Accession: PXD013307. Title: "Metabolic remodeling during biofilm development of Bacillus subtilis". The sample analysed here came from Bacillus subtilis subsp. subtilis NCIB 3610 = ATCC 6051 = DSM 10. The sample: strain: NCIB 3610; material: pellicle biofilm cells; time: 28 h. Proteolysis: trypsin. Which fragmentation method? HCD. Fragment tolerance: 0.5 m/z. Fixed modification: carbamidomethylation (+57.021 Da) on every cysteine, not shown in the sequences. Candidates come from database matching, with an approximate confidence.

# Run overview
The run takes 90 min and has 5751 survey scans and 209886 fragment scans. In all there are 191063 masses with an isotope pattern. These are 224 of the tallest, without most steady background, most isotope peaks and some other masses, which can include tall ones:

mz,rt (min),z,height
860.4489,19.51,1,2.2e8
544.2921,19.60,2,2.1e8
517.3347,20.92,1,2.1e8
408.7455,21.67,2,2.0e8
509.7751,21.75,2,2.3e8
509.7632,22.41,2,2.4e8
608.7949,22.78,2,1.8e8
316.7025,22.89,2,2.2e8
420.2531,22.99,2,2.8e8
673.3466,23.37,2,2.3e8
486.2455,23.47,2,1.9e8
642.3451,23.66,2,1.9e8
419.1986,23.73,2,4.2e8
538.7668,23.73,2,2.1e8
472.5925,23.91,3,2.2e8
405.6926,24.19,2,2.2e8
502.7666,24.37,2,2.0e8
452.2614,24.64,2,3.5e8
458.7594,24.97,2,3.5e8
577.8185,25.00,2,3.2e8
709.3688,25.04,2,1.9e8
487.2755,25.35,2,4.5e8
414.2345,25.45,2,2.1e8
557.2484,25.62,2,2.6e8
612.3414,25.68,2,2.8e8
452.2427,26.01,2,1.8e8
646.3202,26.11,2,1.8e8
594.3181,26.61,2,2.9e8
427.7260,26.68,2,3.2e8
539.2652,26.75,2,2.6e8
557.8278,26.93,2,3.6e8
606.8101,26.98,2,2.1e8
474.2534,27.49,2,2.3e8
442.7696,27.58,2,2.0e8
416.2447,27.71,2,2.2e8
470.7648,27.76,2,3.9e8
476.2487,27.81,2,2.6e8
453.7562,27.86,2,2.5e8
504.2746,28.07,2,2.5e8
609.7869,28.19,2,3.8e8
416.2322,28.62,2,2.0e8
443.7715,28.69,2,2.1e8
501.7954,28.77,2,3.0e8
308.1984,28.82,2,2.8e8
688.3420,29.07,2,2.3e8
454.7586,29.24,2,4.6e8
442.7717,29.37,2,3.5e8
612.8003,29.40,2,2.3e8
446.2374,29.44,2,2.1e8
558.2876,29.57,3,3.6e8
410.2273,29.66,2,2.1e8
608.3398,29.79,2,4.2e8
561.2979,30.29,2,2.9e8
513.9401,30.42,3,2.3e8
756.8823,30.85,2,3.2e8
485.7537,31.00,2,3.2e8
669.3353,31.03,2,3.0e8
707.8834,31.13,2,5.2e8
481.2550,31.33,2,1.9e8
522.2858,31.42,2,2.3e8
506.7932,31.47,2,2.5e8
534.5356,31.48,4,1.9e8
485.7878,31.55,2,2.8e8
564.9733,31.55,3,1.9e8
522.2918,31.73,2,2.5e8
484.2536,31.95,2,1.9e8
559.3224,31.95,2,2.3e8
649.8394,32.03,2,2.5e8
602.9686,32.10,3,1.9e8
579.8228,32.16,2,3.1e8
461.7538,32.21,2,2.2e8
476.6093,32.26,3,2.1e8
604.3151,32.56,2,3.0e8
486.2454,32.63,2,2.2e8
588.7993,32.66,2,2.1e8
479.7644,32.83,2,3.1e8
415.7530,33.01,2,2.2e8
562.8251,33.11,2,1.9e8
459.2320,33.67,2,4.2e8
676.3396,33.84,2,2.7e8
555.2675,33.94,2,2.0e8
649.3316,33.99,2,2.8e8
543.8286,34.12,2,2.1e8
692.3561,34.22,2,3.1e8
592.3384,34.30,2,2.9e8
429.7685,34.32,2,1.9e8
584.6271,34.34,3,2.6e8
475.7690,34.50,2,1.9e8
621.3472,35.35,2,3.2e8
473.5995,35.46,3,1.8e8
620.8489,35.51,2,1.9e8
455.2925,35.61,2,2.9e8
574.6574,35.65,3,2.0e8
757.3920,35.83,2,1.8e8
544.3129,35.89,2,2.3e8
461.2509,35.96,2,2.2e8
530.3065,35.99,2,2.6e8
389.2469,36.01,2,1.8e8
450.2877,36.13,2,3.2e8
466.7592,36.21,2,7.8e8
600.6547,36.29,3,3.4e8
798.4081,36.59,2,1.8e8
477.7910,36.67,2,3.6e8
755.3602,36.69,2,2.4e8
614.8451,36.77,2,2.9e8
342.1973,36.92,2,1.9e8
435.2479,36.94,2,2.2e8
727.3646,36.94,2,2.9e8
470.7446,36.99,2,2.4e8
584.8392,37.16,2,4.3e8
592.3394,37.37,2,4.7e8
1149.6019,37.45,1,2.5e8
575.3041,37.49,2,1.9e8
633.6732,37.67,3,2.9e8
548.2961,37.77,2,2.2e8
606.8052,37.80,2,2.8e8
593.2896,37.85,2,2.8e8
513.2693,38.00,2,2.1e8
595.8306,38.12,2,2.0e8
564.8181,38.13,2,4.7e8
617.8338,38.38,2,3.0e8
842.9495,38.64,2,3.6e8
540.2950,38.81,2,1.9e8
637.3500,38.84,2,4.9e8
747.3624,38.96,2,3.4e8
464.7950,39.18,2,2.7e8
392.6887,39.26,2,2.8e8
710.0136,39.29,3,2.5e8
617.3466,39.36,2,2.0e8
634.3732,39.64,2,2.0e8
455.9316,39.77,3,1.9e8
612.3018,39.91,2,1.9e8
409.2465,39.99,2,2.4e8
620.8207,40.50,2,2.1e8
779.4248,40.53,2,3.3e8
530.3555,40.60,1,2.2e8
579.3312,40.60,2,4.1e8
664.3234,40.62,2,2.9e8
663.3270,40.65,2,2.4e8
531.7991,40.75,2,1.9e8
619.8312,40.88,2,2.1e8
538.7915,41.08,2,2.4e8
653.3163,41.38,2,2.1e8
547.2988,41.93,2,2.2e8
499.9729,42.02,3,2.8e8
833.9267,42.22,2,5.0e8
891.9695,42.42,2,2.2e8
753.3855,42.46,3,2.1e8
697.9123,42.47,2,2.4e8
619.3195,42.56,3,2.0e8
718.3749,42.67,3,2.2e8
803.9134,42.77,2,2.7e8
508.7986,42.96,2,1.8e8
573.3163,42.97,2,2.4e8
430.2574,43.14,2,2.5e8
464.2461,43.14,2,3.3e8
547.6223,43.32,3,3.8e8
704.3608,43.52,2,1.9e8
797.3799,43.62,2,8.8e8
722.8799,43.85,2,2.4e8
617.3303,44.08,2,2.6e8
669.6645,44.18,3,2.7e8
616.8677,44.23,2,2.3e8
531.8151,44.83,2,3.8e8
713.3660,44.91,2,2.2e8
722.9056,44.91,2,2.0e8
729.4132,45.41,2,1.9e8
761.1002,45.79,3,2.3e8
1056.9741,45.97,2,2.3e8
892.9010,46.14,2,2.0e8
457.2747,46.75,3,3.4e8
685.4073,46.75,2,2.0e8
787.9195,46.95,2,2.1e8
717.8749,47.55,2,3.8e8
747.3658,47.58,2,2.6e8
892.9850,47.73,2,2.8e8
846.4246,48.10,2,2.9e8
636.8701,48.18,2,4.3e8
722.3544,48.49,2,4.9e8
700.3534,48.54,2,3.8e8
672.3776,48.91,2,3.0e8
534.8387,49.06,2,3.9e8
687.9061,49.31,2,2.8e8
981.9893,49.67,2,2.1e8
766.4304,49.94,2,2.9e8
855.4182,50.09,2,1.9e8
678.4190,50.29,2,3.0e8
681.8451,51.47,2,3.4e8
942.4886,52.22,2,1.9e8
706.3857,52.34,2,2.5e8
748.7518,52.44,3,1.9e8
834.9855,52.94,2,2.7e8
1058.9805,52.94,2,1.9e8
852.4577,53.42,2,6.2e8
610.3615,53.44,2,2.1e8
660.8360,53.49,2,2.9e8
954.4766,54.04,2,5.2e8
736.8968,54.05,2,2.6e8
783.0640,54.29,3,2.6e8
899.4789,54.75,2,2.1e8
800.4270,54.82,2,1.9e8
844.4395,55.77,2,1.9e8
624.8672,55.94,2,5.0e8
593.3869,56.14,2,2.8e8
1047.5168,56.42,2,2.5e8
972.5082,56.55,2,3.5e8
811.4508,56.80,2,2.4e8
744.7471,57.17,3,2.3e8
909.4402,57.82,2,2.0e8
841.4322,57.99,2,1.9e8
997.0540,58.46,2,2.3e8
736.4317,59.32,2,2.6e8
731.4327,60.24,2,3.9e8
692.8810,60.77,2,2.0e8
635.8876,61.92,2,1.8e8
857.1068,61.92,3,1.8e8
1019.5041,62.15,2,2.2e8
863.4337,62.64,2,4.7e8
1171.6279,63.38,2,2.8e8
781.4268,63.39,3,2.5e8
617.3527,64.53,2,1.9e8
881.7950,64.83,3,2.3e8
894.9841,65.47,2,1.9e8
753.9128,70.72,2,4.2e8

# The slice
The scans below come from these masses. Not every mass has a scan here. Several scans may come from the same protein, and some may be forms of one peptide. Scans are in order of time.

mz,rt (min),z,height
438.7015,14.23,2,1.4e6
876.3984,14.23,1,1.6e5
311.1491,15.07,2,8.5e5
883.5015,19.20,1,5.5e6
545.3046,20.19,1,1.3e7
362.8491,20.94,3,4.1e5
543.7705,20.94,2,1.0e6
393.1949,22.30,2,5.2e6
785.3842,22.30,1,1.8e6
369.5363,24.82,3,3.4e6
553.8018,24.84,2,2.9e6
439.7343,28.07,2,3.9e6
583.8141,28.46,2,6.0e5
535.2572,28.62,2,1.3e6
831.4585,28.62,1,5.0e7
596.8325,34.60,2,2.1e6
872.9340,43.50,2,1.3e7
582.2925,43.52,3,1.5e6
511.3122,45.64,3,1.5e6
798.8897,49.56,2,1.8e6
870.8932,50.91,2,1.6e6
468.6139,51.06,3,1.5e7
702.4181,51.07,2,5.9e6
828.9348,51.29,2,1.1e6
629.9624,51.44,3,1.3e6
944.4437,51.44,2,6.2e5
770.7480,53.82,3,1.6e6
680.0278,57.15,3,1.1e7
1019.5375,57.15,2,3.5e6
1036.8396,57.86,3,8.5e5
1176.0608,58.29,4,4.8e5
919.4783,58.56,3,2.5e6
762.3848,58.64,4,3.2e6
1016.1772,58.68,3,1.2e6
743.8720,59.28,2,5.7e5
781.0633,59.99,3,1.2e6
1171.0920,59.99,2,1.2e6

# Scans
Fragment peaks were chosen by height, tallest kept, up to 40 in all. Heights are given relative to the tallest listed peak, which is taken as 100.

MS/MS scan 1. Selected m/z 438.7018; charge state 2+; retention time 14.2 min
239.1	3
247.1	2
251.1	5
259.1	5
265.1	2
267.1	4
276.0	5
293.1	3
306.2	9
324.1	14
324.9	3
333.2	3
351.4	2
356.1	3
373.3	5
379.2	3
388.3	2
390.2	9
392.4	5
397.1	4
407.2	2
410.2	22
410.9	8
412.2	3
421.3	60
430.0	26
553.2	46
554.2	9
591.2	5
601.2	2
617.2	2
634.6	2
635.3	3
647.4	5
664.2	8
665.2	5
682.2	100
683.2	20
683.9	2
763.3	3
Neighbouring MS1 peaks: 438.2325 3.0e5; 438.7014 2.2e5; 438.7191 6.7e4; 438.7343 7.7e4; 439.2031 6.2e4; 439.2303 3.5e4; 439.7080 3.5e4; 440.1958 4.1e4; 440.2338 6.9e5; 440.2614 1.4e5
Possible peptides:
- GHEYNTR (confidence 99%)
Annotated peaks: {"y2 +TR": 276.0, "y3 +N": 390.2, "y4 +Y": 553.2, "y5 +E": 682.2, "y6++ +H": 410.2, "b3 +GHE": 324.1, "b5 +YN": 601.2, "y2-NH3": 259.1, "y5-H2O": 664.2, "b3-H2O": 306.2, "precursor-H2O++": 430.0, "y4 13C": 554.2, "y5 13C": 683.2}

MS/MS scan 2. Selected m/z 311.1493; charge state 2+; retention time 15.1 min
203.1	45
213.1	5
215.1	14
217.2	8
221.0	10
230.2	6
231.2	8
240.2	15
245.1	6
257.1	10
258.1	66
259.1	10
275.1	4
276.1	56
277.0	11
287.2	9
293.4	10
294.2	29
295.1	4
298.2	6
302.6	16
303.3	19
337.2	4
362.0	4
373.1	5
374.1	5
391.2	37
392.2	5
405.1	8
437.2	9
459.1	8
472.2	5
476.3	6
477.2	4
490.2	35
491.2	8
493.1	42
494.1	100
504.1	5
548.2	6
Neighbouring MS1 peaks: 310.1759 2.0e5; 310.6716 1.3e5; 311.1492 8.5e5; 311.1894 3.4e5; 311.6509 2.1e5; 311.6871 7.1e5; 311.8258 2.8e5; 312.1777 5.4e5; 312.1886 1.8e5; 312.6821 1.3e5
Possible peptides: not identified

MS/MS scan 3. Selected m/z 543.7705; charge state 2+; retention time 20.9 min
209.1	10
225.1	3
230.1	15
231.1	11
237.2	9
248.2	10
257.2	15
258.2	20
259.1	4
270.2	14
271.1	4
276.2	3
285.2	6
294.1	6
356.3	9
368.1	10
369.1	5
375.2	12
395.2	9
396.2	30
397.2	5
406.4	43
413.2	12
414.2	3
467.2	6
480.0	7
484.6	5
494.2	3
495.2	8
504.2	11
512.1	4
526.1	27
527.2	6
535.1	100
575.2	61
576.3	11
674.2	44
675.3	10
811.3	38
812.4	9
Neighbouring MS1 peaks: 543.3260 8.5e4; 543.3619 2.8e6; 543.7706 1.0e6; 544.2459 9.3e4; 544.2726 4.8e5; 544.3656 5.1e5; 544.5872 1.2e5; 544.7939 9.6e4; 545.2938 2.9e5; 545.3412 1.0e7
Possible peptides:
- QFHVAEAER (confidence 99%)
Annotated peaks: {"y3 +AER": 375.2, "y4 +E": 504.2, "y5 +A": 575.2, "y6 +V": 674.2, "y7 +H": 811.3, "y7++": 406.4, "b2 +QF": 276.2, "b3 +H": 413.2, "b4 +V": 512.1, "b2-H2O": 258.2, "b3-H2O": 395.2, "b3-NH3": 396.2, "b4-H2O": 494.2, "b4-NH3": 495.2, "precursor-H2O++": 535.1, "b3-NH3 13C": 397.2, "b3 13C": 414.2, "y5 13C": 576.3, "y6 13C": 675.3, "y7 13C": 812.4}

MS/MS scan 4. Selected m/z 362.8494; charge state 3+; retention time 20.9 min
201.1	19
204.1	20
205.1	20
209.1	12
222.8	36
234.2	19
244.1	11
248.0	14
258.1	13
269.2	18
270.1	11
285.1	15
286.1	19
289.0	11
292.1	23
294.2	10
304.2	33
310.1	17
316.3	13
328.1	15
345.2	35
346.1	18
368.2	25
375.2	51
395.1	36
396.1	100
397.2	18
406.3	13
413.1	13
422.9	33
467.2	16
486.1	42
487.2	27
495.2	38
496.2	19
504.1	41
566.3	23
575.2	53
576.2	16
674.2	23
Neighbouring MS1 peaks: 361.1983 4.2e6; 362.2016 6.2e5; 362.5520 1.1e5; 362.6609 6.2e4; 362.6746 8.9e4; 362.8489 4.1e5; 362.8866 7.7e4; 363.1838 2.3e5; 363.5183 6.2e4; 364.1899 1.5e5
Same neutral mass as scan 3, at another charge and at about the same time. Recurring here: scan 3's b3, y3, y4, y5, y6 and y7++.
Possible peptides:
- QFHVAEAER (confidence 99%)
Annotated peaks: {"y2 +ER": 304.2, "y3 +A": 375.2, "y4 +E": 504.1, "y5 +A": 575.2, "y6 +V": 674.2, "y7++ +H": 406.3, "b3 +QFH": 413.1, "b5++ +VA": 292.1, "y2-H2O": 286.1, "b2-H2O": 258.1, "b3-H2O": 395.1, "y5 13C": 576.2}

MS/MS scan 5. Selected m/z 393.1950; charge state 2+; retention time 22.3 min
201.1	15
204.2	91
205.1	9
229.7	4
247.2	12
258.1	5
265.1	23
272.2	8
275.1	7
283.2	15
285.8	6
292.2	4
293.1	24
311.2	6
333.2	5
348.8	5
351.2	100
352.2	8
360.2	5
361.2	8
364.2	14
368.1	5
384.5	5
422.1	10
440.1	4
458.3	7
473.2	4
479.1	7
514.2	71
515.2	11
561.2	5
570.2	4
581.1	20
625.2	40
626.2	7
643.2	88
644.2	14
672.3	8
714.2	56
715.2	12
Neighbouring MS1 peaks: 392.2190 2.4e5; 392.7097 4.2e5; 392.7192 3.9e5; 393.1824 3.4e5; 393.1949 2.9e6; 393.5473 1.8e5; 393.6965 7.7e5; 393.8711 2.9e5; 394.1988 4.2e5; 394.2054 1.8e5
Possible peptides:
- AAEYFGK (confidence 99%)
Annotated peaks: {"y2 +GK": 204.2, "y3 +F": 351.2, "y4 +Y": 514.2, "y5 +E": 643.2, "y6 +A": 714.2, "b3 +AAE": 272.2, "y3-H2O": 333.2, "y3 13C": 352.2, "y4 13C": 515.2, "y5 13C": 644.2, "y6 13C": 715.2}

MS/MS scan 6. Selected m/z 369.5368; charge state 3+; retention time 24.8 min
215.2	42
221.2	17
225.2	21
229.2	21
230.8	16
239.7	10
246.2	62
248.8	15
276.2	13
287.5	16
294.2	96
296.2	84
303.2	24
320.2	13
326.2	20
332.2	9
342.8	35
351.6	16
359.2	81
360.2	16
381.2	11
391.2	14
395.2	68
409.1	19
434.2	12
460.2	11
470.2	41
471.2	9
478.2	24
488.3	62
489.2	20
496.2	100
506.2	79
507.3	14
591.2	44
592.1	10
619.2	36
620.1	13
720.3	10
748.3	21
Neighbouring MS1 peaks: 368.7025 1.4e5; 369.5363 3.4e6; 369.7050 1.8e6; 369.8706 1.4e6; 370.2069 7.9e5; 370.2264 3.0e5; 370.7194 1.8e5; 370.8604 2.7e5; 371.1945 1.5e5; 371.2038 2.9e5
Possible peptides:
- YREGLEIAR (confidence 99%)
Annotated peaks: {"y2 +AR": 246.2, "y3 +I": 359.2, "y4 +E": 488.3, "b2 +YR": 320.2, "b3++ +E": 225.2, "b4 +G": 506.2, "b5 +L": 619.2, "b6 +E": 748.3, "y2-NH3": 229.2, "y3 13C": 360.2, "y4 13C": 489.2, "b4 13C": 507.3, "b5 13C": 620.1}

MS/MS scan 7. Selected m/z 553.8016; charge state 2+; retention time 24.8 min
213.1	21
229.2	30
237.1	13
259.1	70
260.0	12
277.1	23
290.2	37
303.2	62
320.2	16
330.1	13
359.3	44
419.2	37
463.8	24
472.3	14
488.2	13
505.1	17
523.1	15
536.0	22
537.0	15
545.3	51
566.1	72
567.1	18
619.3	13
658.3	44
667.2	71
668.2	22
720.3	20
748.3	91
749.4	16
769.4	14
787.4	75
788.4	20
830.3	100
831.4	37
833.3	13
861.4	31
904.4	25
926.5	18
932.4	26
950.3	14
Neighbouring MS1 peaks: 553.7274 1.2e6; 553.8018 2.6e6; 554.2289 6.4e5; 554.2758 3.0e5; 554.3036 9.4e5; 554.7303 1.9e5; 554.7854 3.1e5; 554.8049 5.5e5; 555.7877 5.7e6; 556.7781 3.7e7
The same neutral mass as scan 6, in a different charge state and at about the same time. Recurring here: scan 6's b2, b5, b6 and y3.
Possible peptides:
- YREGLEIAR (confidence 99%)
Annotated peaks: {"y3 +IAR": 359.3, "y6 +GLE": 658.3, "y7 +E": 787.4, "y8++ +R": 472.3, "b2 +YR": 320.2, "b5 +EGL": 619.3, "b6 +E": 748.3, "b7 +I": 861.4, "b8 +A": 932.4, "y7-H2O": 769.4, "y8-NH3": 926.5, "b2-NH3": 303.2, "a6": 720.3, "a8": 904.4, "y4 or b4-H2O": 488.2, "b6 13C": 749.4, "y7 13C": 788.4}

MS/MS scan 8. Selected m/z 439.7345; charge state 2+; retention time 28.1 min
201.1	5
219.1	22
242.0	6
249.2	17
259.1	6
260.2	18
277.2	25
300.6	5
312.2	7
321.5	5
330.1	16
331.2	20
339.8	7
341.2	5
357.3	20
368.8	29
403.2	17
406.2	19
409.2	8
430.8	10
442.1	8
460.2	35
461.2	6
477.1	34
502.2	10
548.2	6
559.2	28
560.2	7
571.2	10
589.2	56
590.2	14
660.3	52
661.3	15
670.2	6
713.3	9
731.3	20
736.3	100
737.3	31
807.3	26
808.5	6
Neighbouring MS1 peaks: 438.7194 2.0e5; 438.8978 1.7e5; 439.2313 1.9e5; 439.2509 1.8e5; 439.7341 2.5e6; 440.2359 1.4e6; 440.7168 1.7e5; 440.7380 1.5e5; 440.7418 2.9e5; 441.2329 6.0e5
Possible peptides:
- AAFEEAIK (confidence 99%)
Annotated peaks: {"y2 +IK": 260.2, "y3 +A": 331.2, "y4 +E": 460.2, "y5 +E": 589.2, "y6 +F": 736.3, "y6++": 368.8, "y7 +A": 807.3, "b5": 548.2, "y2-H2O": 242.0, "y4-H2O": 442.1, "y5-H2O": 571.2, "precursor-H2O++": 430.8, "y4 13C": 461.2, "y5 13C": 590.2, "y6 13C": 737.3, "y7 13C": 808.5}

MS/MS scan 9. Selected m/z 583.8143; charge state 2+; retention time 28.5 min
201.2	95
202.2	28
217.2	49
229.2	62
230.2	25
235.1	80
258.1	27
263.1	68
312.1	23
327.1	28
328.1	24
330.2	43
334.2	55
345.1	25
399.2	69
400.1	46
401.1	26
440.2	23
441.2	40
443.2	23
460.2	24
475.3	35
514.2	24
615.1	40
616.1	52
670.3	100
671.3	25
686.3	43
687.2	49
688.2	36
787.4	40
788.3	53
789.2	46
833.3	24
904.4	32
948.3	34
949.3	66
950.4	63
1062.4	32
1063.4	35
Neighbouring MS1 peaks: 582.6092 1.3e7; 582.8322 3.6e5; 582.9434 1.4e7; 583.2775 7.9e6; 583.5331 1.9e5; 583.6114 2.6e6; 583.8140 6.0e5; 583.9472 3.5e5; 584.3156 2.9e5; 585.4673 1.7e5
Possible peptides:
- VYAYPINQAK (confidence 99%)
Annotated peaks: {"y4": 460.2, "y6 +PI": 670.3, "y7 +Y": 833.3, "y8 +A": 904.4, "b2 +VY": 263.1, "b3 +A": 334.2, "b8": 949.3, "y4-NH3": 443.2, "a2": 235.1, "y6 13C": 671.3}

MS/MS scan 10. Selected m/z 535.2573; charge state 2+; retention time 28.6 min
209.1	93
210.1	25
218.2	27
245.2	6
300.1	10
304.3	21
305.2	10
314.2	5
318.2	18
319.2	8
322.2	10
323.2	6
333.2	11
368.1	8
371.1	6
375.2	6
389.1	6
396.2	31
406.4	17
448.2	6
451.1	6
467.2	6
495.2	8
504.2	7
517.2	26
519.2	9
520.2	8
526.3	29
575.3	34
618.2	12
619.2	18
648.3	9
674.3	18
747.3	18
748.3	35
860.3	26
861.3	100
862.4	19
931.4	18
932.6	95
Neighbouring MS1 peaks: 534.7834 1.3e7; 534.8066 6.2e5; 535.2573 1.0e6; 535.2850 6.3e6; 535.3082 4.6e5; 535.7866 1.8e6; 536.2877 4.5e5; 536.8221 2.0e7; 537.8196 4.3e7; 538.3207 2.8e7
Against scan 4, this peptide measures about 17.03 Da lighter. Shared peaks include scan 4's y2, y3, y4, y5, y6 and y7++. Shifted by that mass: scan 4's b3 to 396.2.
Possible peptides:
- (-17.03)-QFHVAEAER (confidence 99%)
Annotated peaks: {"y2 +ER": 304.3, "y3 +A": 375.2, "y4 +E": 504.2, "y5 +A": 575.3, "y6 +V": 674.3, "y7++ +H": 406.4, "b3 +(-17.03)-QFH": 396.2, "b4 +V": 495.2, "b8++": 448.2, "b7-H2O": 748.3, "a3": 368.1, "a4": 467.2, "precursor-H2O++": 526.3}

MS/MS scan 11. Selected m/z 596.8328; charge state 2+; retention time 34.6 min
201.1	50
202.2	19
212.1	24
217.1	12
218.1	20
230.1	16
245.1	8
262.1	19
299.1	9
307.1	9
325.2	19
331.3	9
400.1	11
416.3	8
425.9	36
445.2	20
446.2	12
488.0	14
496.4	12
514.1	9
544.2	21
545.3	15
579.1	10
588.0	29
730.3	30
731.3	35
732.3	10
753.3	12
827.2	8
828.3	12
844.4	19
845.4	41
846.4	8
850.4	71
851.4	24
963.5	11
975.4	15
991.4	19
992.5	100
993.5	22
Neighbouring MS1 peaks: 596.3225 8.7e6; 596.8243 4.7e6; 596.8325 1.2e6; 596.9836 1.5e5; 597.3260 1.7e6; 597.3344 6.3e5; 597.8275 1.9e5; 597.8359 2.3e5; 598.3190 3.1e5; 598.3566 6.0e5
Possible peptides:
- QTIPSSYVGLK (confidence 99%)
Annotated peaks: {"y4": 416.3, "y5 +Y": 579.1, "y7 +SS": 753.3, "y8 +P": 850.4, "y8++": 425.9, "y9 +I": 963.5, "b2 +QT": 230.1, "y3-H2O": 299.1, "b2-H2O": 212.1, "b3-H2O": 325.2, "precursor-H2O++": 588.0, "y8 13C": 851.4}

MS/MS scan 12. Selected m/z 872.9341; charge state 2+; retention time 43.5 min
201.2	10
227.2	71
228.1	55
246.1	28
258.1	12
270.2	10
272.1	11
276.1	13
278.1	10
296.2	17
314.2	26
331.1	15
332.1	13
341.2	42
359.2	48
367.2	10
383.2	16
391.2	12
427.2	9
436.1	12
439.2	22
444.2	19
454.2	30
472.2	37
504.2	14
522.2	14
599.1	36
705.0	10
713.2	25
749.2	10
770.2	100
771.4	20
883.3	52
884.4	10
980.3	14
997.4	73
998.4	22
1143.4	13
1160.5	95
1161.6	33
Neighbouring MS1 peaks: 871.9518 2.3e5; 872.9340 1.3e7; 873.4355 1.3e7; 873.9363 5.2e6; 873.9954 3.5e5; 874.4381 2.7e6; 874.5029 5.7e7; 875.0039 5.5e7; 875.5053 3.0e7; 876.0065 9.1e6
Possible peptides:
- LISSALYNLGNCYEK (confidence 99%)
Annotated peaks: {"y2 +EK": 276.1, "y3 +Y": 439.2, "y4 +C": 599.1, "y5 +N": 713.2, "y6 +G": 770.2, "y7 +L": 883.3, "y8 +N": 997.4, "y9 +Y": 1160.5, "b2 +LI": 227.2, "b3 +S": 314.2, "b5 +SA": 472.2, "y2-H2O": 258.1, "y8-NH3": 980.3, "y9-NH3": 1143.4, "b3-H2O": 296.2, "b4-H2O": 383.2, "b5-H2O": 454.2, "a5": 444.2, "y6 13C": 771.4, "y7 13C": 884.4, "y8 13C": 998.4, "y9 13C": 1161.6}

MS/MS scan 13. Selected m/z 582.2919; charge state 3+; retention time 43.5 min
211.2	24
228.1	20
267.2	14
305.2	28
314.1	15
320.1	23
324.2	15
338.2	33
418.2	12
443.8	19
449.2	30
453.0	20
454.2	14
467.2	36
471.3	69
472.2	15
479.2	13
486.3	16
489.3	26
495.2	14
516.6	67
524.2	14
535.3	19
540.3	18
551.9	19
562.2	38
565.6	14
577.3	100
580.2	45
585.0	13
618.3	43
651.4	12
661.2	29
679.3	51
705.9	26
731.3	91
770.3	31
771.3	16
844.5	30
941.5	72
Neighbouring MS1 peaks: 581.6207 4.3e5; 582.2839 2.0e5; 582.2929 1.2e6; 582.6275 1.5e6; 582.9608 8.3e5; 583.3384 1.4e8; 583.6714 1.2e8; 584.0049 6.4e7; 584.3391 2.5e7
Possible peptides:
- LISSALYNLGNCYEK (confidence 90%)
Annotated peaks: {"y6": 770.3, "b3 +LIS": 314.1, "b10++": 516.6, "y6 13C": 771.3}

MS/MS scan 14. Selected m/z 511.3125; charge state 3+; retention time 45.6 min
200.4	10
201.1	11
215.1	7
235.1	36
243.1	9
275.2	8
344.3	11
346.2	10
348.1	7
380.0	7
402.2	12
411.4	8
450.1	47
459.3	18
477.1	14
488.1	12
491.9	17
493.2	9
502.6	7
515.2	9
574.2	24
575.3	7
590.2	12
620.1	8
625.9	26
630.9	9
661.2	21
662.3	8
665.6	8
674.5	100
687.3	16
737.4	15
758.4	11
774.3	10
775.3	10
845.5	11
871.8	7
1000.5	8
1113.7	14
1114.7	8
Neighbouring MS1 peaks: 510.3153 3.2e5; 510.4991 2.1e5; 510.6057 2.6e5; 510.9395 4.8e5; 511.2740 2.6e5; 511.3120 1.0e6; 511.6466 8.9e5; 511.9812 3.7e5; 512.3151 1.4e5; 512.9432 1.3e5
Possible peptides:
- ALPHLELALDLAKK (confidence 99%)
Annotated peaks: {"y2 +KK": 275.2, "y3 +A": 346.2, "y4 +L": 459.3, "y5 +D": 574.2, "y6 +L": 687.3, "y6++": 344.3, "y7 +A": 758.4, "y7++": 380.0, "y9 +EL": 1000.5, "y10 +L": 1113.7, "y11++ +H": 625.9, "y12++ +P": 674.5, "y12+++": 450.1, "b6": 661.2, "b7 +L": 774.3, "b8 +A": 845.5, "y9-H2O++": 491.9, "y12-H2O++": 665.6, "y5 13C": 575.3, "b6 13C": 662.3, "y10 13C": 1114.7}

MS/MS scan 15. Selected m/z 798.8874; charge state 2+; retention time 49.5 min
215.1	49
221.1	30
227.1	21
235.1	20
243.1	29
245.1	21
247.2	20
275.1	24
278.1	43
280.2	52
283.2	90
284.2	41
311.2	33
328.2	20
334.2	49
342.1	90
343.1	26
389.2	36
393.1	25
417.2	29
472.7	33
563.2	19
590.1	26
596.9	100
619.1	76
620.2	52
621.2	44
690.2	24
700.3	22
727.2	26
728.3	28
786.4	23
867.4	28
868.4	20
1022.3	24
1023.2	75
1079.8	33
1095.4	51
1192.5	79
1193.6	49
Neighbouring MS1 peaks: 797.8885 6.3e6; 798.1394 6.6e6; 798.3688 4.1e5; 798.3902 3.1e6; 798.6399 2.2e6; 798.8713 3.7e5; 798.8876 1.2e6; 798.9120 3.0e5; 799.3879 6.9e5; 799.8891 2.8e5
Possible peptides:
- YGIAPPETMDDFIK (confidence 90%)
Annotated peaks: {"y9": 1095.4, "y10 +P": 1192.5, "y10++": 596.9, "b2 +YG": 221.1, "b3 +I": 334.2, "b7": 728.3, "y2-NH3": 243.1, "y3-H2O": 389.2, "a7": 700.3, "y10 13C": 1193.6}

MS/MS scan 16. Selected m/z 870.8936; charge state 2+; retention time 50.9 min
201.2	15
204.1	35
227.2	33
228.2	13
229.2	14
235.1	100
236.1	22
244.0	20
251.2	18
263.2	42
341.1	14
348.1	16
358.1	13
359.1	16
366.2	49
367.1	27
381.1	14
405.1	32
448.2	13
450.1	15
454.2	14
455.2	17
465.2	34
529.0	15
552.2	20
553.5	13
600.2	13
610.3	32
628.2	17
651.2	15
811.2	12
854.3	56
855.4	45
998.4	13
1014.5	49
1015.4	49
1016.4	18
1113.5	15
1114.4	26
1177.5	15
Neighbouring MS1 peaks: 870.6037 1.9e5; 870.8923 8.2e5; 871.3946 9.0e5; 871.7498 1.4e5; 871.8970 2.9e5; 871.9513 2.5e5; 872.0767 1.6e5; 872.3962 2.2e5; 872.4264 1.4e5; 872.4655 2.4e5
Possible peptides:
- VYSDYVCPFCFVGK (confidence 99%)
Annotated peaks: {"y2 +GK": 204.1, "y4 +FV": 450.1, "y5 +C": 610.3, "y7 +PF": 854.3, "y8 +C": 1014.5, "b2 +VY": 263.2, "b4 +SD": 465.2, "b5 +Y": 628.2, "b4-NH3": 448.2, "a2": 235.1, "a5": 600.2, "y9 or b9-H2O": 1113.5}

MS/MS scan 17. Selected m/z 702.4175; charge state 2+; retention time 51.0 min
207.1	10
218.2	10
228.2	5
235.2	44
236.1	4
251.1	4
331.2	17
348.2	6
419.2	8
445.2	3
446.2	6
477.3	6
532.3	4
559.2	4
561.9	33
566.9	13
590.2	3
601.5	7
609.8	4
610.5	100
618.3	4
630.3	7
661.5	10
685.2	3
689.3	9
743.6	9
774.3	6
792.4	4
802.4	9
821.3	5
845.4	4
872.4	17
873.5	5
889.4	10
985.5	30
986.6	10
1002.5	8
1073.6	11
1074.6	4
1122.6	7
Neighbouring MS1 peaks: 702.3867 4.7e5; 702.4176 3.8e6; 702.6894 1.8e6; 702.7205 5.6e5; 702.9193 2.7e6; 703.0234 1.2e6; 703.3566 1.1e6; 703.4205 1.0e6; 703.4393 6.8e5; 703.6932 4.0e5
Against scan 14, this peptide measures about 128.10 Da lighter. Shared peaks include scan 14's b6, b7 and b8. Shifted by that mass: scan 14's y3 to 218.2 (y2 here), y4 to 331.2 (y3 here), y5 to 446.2 (y4 here), y6 to 559.2 (y5 here), y7 to 630.3 (y6 here).
Possible peptides:
- ALPHLELALDLAK (confidence 99%)
Annotated peaks: {"y2 +AK": 218.2, "y3 +L": 331.2, "y4 +D": 446.2, "y5 +L": 559.2, "y6 +A": 630.3, "y7 +L": 743.6, "y8 +E": 872.4, "y9 +L": 985.5, "y10 +H": 1122.6, "y10++": 561.9, "y11++ +P": 610.5, "b4": 419.2, "b5 +L": 532.3, "b6 +E": 661.5, "b7 +L": 774.3, "b8 +A": 845.4, "b10 +LD": 1073.6, "y8 13C": 873.5, "y9 13C": 986.6, "b10 13C": 1074.6}

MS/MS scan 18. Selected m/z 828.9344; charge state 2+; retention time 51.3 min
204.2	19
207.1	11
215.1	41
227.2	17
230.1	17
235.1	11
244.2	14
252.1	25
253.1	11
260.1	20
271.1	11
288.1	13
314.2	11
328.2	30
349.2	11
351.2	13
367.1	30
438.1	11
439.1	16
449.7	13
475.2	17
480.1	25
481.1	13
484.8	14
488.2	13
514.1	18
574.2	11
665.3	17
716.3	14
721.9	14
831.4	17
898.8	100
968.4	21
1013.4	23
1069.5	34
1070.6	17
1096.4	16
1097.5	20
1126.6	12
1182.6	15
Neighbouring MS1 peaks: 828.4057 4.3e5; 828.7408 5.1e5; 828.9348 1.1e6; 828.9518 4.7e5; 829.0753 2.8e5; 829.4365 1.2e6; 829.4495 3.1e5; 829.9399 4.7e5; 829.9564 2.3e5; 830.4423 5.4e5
Possible peptides:
- WTQDLDPNLNSILK (confidence 90%)
Annotated peaks: {"y5": 574.2, "y8 +PNL": 898.8, "y8++": 449.7, "y9 +D": 1013.4, "y10 +L": 1126.6, "b2 +WT": 288.1, "b4-NH3": 514.1, "y2 or a2": 260.1}

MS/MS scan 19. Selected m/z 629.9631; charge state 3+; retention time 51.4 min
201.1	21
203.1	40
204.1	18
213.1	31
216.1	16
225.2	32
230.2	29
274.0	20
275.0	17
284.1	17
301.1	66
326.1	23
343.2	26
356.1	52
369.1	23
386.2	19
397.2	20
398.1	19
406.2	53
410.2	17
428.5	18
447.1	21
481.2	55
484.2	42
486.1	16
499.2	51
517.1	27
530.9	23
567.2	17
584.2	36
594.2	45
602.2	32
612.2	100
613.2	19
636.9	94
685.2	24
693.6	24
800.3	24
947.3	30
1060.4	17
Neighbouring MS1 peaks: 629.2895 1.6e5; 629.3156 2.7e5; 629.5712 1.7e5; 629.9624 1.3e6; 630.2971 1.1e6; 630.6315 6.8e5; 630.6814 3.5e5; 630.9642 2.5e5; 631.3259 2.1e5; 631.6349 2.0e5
Possible peptides:
- MAANDLPDLFDTHGWGK (confidence 99%)
Annotated peaks: {"y2 +GK": 204.1, "y4 +GW": 447.1, "y5 +H": 584.2, "y6 +T": 685.2, "y6++": 343.2, "y7 +D": 800.3, "y8 +F": 947.3, "y9 +L": 1060.4, "y9++": 530.9, "y11++ +PD": 636.9, "y12++ +L": 693.6, "b2 +MA": 203.1, "b3 +A": 274.0, "b11++": 602.2, "y5-NH3": 567.2, "b5-NH3": 486.1}

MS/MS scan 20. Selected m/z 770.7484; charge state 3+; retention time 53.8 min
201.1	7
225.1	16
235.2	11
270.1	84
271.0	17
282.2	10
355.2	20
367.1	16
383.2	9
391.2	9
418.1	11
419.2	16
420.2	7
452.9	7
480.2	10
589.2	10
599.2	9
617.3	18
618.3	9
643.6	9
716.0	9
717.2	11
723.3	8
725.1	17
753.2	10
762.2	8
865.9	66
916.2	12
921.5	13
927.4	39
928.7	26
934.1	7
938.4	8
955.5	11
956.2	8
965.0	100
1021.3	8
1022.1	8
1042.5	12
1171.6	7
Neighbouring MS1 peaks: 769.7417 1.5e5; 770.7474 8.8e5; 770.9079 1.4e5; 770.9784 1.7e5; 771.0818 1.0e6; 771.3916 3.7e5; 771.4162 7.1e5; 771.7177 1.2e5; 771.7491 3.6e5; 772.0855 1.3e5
Possible peptides:
- VGIIPTPAIHPGDDPIWIGGER (confidence 90%)
Annotated peaks: {"y4": 418.1, "y6 +WI": 717.2, "y8 +PI": 927.4, "y9 +D": 1042.5, "y13++": 725.1, "y16++ +PAI": 865.9, "y17++ +T": 916.2, "y18+++ +P": 643.6, "y19++ +I": 1021.3, "b3 +VGI": 270.1, "b4 +I": 383.2, "b5 +P": 480.2, "y13-H2O++": 716.0, "y18-H2O++": 955.5, "a4": 355.2, "y11-NH3++ or y11-H2O++": 599.2}

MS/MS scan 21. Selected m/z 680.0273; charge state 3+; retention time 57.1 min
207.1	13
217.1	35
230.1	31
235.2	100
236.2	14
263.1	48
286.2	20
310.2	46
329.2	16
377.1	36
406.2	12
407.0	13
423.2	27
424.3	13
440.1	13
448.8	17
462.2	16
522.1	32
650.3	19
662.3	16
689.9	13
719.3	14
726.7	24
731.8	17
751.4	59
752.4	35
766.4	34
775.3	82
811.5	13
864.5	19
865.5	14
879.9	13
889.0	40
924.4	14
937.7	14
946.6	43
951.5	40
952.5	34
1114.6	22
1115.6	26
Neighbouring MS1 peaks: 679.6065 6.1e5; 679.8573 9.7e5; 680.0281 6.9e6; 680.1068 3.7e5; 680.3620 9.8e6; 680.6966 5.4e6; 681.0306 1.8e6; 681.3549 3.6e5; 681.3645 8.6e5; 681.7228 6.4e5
Possible peptides:
- FDNLPHSIYSLTQVLYK (confidence 99%)
Annotated peaks: {"y2 +YK": 310.2, "y3 +L": 423.2, "y4 +V": 522.1, "y5 +Q": 650.3, "y6 +T": 751.4, "y7 +L": 864.5, "y8 +S": 951.5, "y9 +Y": 1114.6, "y12++ +HSI": 726.7, "y13++ +P": 775.3, "y15++ +NL": 889.0, "b2 +FD": 263.1, "b3 +N": 377.1, "b7": 811.5, "b8 +I": 924.4, "b16++": 946.6, "a2": 235.2, "a4": 462.2, "y3-NH3 or b7++": 406.2, "b16-H2O++ or y16-NH3++": 937.7, "y6 13C": 752.4, "y7 13C": 865.5}

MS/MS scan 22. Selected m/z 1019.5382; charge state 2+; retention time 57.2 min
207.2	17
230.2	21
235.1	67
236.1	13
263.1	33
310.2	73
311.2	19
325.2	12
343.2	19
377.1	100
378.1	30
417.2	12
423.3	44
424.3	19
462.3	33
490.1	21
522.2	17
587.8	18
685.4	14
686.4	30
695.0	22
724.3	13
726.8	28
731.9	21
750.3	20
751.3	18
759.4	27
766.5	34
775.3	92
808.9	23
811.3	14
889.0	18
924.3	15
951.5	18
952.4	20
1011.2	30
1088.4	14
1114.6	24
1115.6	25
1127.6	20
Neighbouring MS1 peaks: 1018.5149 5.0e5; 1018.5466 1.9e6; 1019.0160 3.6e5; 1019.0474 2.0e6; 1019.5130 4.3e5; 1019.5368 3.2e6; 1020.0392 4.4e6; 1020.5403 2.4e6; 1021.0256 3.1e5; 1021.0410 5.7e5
The same neutral mass as scan 21, in a different charge state and at about the same time. Recurring here: that scan's b8, y2, y3, y4, y8, y9, y13++ and y15++.
Possible peptides:
- FDNLPHSIYSLTQVLYK (confidence 99%)
Annotated peaks: {"y2 +YK": 310.2, "y3 +L": 423.3, "y4 +V": 522.2, "y8": 951.5, "y9 +Y": 1114.6, "y13++": 775.3, "y15++ +NL": 889.0, "b2 +FD": 263.1, "b3 +N": 377.1, "b4 +L": 490.1, "b6 +PH": 724.3, "b7 +S": 811.3, "b8 +I": 924.3, "b10++ +YS": 587.8, "b12++ +LT": 695.0, "a2": 235.1, "a4": 462.3, "b3 13C": 378.1}

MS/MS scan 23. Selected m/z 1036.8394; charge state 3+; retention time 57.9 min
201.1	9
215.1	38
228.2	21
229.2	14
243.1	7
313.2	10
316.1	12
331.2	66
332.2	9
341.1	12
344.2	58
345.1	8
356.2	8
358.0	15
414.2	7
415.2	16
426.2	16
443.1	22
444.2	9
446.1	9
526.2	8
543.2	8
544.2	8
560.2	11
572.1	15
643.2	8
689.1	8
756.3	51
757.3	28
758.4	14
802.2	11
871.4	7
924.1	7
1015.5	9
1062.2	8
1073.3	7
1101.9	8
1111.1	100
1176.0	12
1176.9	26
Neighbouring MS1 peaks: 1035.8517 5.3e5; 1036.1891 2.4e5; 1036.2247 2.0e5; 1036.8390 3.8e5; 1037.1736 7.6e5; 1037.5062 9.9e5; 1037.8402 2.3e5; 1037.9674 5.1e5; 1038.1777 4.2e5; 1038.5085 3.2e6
Possible peptides:
- DVEVEWMPFELRPSPSPQLDPVNDPSK (confidence 90%)
Annotated peaks: {"y3 +PSK": 331.2, "y4 +D": 446.1, "y5 +N": 560.2, "y7 +PV": 756.3, "y8 +D": 871.4, "y17++": 924.1, "y19++ +FE": 1062.2, "y21++ +MP": 1176.0, "b2 +DV": 215.1, "b3 +E": 344.2, "b4 +V": 443.1, "b5 +E": 572.1, "b20++": 1176.9, "y3-H2O": 313.2, "y5-NH3": 543.2, "b4-NH3": 426.2, "a3": 316.1, "a4": 415.2, "b4 13C": 444.2, "y7 13C": 757.3}

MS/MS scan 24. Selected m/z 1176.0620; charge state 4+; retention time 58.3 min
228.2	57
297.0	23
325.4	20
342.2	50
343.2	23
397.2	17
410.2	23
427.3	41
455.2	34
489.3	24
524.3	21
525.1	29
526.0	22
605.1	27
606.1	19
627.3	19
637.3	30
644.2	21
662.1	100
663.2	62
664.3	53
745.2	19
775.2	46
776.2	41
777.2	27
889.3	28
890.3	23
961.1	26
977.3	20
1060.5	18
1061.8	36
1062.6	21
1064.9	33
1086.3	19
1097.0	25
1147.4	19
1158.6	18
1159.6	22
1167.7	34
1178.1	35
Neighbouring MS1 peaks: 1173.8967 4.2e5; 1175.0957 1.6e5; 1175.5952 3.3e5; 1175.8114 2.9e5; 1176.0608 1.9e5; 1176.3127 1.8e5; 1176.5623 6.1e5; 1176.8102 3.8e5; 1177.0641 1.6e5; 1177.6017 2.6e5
Possible peptides: unknown

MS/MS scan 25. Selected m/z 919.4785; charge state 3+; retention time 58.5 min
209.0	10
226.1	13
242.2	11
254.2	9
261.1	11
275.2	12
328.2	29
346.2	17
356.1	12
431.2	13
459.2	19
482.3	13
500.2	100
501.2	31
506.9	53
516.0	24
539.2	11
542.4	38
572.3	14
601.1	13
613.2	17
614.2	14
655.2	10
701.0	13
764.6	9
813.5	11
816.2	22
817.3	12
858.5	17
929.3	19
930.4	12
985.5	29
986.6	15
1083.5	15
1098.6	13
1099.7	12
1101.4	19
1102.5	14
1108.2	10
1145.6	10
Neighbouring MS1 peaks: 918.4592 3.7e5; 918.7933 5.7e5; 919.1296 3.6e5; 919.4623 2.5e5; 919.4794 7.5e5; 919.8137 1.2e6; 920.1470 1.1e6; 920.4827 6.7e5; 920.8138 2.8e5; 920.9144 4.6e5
Possible peptides:
- HAYEEADITAVPTFIIGDTVIPGAAGK (confidence 99%)
Annotated peaks: {"y3 +AGK": 275.2, "y4 +A": 346.2, "y6 +PG": 500.2, "y7 +I": 613.2, "y9 +TV": 813.5, "y11 +GD": 985.5, "y12 +I": 1098.6, "b2 +HA": 209.0, "b7": 816.2, "b8 +I": 929.3, "b10 +TA": 1101.4, "y4-H2O": 328.2, "b9-H2O++": 506.9, "b7 13C": 817.3, "b8 13C": 930.4, "y11 13C": 986.6, "b10 13C": 1102.5}

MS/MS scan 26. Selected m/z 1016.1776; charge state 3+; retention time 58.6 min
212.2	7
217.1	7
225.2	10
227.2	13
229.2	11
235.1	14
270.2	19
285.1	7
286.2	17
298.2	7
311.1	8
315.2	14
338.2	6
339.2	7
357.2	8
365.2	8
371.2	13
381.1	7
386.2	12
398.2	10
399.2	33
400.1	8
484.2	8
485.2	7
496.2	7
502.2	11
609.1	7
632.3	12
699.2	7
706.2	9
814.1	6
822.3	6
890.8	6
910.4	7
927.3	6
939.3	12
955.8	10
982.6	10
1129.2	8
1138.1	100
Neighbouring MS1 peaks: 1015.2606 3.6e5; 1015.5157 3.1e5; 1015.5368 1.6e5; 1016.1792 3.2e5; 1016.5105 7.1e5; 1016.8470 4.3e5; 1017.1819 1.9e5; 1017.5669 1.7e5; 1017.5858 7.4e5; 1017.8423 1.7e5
Possible peptides:
- LGVEINFPNVSPHPYTDLAFEGFHFAK (confidence 90%)
Annotated peaks: {"y3 +FAK": 365.2, "y4 +H": 502.2, "y6 +GF": 706.2, "y14++": 822.3, "y16++ +PH": 939.3, "y17++ +S": 982.6, "b3 +LGV": 270.2, "b4 +E": 399.2, "y5-NH3": 632.3, "b4-H2O": 381.1, "a4": 371.2, "b4 13C": 400.1}

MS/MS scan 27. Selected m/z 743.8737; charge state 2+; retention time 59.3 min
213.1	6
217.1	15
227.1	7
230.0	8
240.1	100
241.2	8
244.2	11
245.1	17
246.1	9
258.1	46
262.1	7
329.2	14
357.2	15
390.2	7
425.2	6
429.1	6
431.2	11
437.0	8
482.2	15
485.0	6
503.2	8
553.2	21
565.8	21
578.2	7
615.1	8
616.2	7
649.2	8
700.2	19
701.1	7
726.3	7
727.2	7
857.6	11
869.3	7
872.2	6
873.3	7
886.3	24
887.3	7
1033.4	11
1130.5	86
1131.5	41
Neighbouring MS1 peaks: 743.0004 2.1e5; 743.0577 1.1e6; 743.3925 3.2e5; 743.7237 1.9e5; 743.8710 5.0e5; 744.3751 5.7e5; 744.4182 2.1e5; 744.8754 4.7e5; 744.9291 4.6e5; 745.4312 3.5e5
Possible peptides:
- GSIVPFWFAGYDK (confidence 99%)
Annotated peaks: {"y2 +DK": 262.1, "y3 +Y": 425.2, "y4 +G": 482.2, "y5 +A": 553.2, "y6 +F": 700.2, "y7 +W": 886.3, "y8 +F": 1033.4, "y9 +P": 1130.5, "y9++": 565.8, "b3 +GSI": 258.1, "b4 +V": 357.2, "y2-NH3": 245.1, "y7-NH3": 869.3, "b3-H2O": 240.1, "a3": 230.0, "a4": 329.2, "y6 13C": 701.1, "y7 13C": 887.3, "y9 13C": 1131.5}

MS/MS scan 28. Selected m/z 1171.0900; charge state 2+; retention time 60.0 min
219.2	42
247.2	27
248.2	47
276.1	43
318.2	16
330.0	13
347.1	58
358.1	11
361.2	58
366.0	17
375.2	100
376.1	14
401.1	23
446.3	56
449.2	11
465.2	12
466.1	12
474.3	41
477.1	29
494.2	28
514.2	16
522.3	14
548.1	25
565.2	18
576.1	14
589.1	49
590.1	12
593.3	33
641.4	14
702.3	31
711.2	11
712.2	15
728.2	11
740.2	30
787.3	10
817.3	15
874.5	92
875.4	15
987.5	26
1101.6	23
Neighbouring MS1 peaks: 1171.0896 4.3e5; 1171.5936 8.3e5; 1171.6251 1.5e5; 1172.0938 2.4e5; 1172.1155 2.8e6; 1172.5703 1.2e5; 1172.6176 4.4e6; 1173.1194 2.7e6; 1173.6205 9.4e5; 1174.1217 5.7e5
Possible peptides:
- VFQAFFQEDQNIGDIDILTK (confidence 99%)
Annotated peaks: {"y2 +TK": 248.2, "y3 +L": 361.2, "y4 +I": 474.3, "y6 +ID": 702.3, "y7 +D": 817.3, "y8 +G": 874.5, "y9 +I": 987.5, "y10 +N": 1101.6, "b2 +VF": 247.2, "b3 +Q": 375.2, "b4 +A": 446.3, "b5 +F": 593.3, "b3-NH3": 358.1, "b5-NH3": 576.1, "a2": 219.2, "a3": 347.1, "b3 13C": 376.1, "y8 13C": 875.4}

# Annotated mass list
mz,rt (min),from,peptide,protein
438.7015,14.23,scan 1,GHEYNTR,ywbO
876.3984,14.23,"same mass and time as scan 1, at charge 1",GHEYNTR,ywbO
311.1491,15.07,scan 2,unlabelled,-
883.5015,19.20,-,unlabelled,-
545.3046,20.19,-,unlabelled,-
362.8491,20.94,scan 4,QFHVAEAER,rapA
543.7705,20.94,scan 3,QFHVAEAER,rapA
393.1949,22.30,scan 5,AAEYFGK,rapA
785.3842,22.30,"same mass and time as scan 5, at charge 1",AAEYFGK,rapA
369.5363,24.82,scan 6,YREGLEIAR,rapA
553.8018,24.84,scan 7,YREGLEIAR,rapA
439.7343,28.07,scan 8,AAFEEAIK,ywbO
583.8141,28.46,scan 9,VYAYPINQAK,melE
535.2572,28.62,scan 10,(-17.03)-QFHVAEAER,rapA
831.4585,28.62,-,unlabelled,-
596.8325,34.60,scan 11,QTIPSSYVGLK,rapA
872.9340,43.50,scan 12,LISSALYNLGNCYEK,rapA
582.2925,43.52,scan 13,LISSALYNLGNCYEK,rapA
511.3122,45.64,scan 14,ALPHLELALDLAKK,rapA
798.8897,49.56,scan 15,YGIAPPETMDDFIK,melE
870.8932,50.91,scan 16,VYSDYVCPFCFVGK,ywbO
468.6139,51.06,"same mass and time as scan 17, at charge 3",ALPHLELALDLAK,rapA
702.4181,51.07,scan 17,ALPHLELALDLAK,rapA
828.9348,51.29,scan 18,WTQDLDPNLNSILK,melE
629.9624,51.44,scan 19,MAANDLPDLFDTHGWGK,melE
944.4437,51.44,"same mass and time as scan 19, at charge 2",MAANDLPDLFDTHGWGK,melE
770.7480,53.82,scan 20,VGIIPTPAIHPGDDPIWIGGER,melE
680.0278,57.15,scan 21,FDNLPHSIYSLTQVLYK,rapA
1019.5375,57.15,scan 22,FDNLPHSIYSLTQVLYK,rapA
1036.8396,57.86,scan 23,DVEVEWMPFELRPSPSPQLDPVNDPSK,ywbO
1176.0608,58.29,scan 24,unlabelled,-
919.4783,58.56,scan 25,HAYEEADITAVPTFIIGDTVIPGAAGK,ywbO
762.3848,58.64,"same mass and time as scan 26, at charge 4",LGVEINFPNVSPHPYTDLAFEGFHFAK,ywbO
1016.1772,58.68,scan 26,LGVEINFPNVSPHPYTDLAFEGFHFAK,ywbO
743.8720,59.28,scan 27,GSIVPFWFAGYDK,melE
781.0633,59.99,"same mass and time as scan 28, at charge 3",VFQAFFQEDQNIGDIDILTK,ywbO
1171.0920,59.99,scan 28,VFQAFFQEDQNIGDIDILTK,ywbO

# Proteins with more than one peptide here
- Scans 1, 8, 16, 23, 25, 26 and 28: 7 peptides of Uncharacterized protein YwbO (ywbO, P39598). These scans cover residues 7-28, 31-57, 72-98, 103-129 and 160-186 of its 200 residues.
- Scans 3, 4, 5, 6, 7, 10, 11, 12, 13, 14, 17, 21 and 22: 8 peptides of Response regulator aspartate phosphatase A (rapA, Q00828). These scans cover residues 5-15, 25-33, 201-214, 220-234, 241-247, 257-273 and 284-292 of its 378 residues.
- Scans 9, 15, 18, 19, 20 and 27: 6 peptides of Melibiose/raffinose/stachyose-binding protein MelE (melE, O34335). These scans cover residues 81-97, 112-125, 131-140, 153-166, 177-189 and 285-306 of its 426 residues.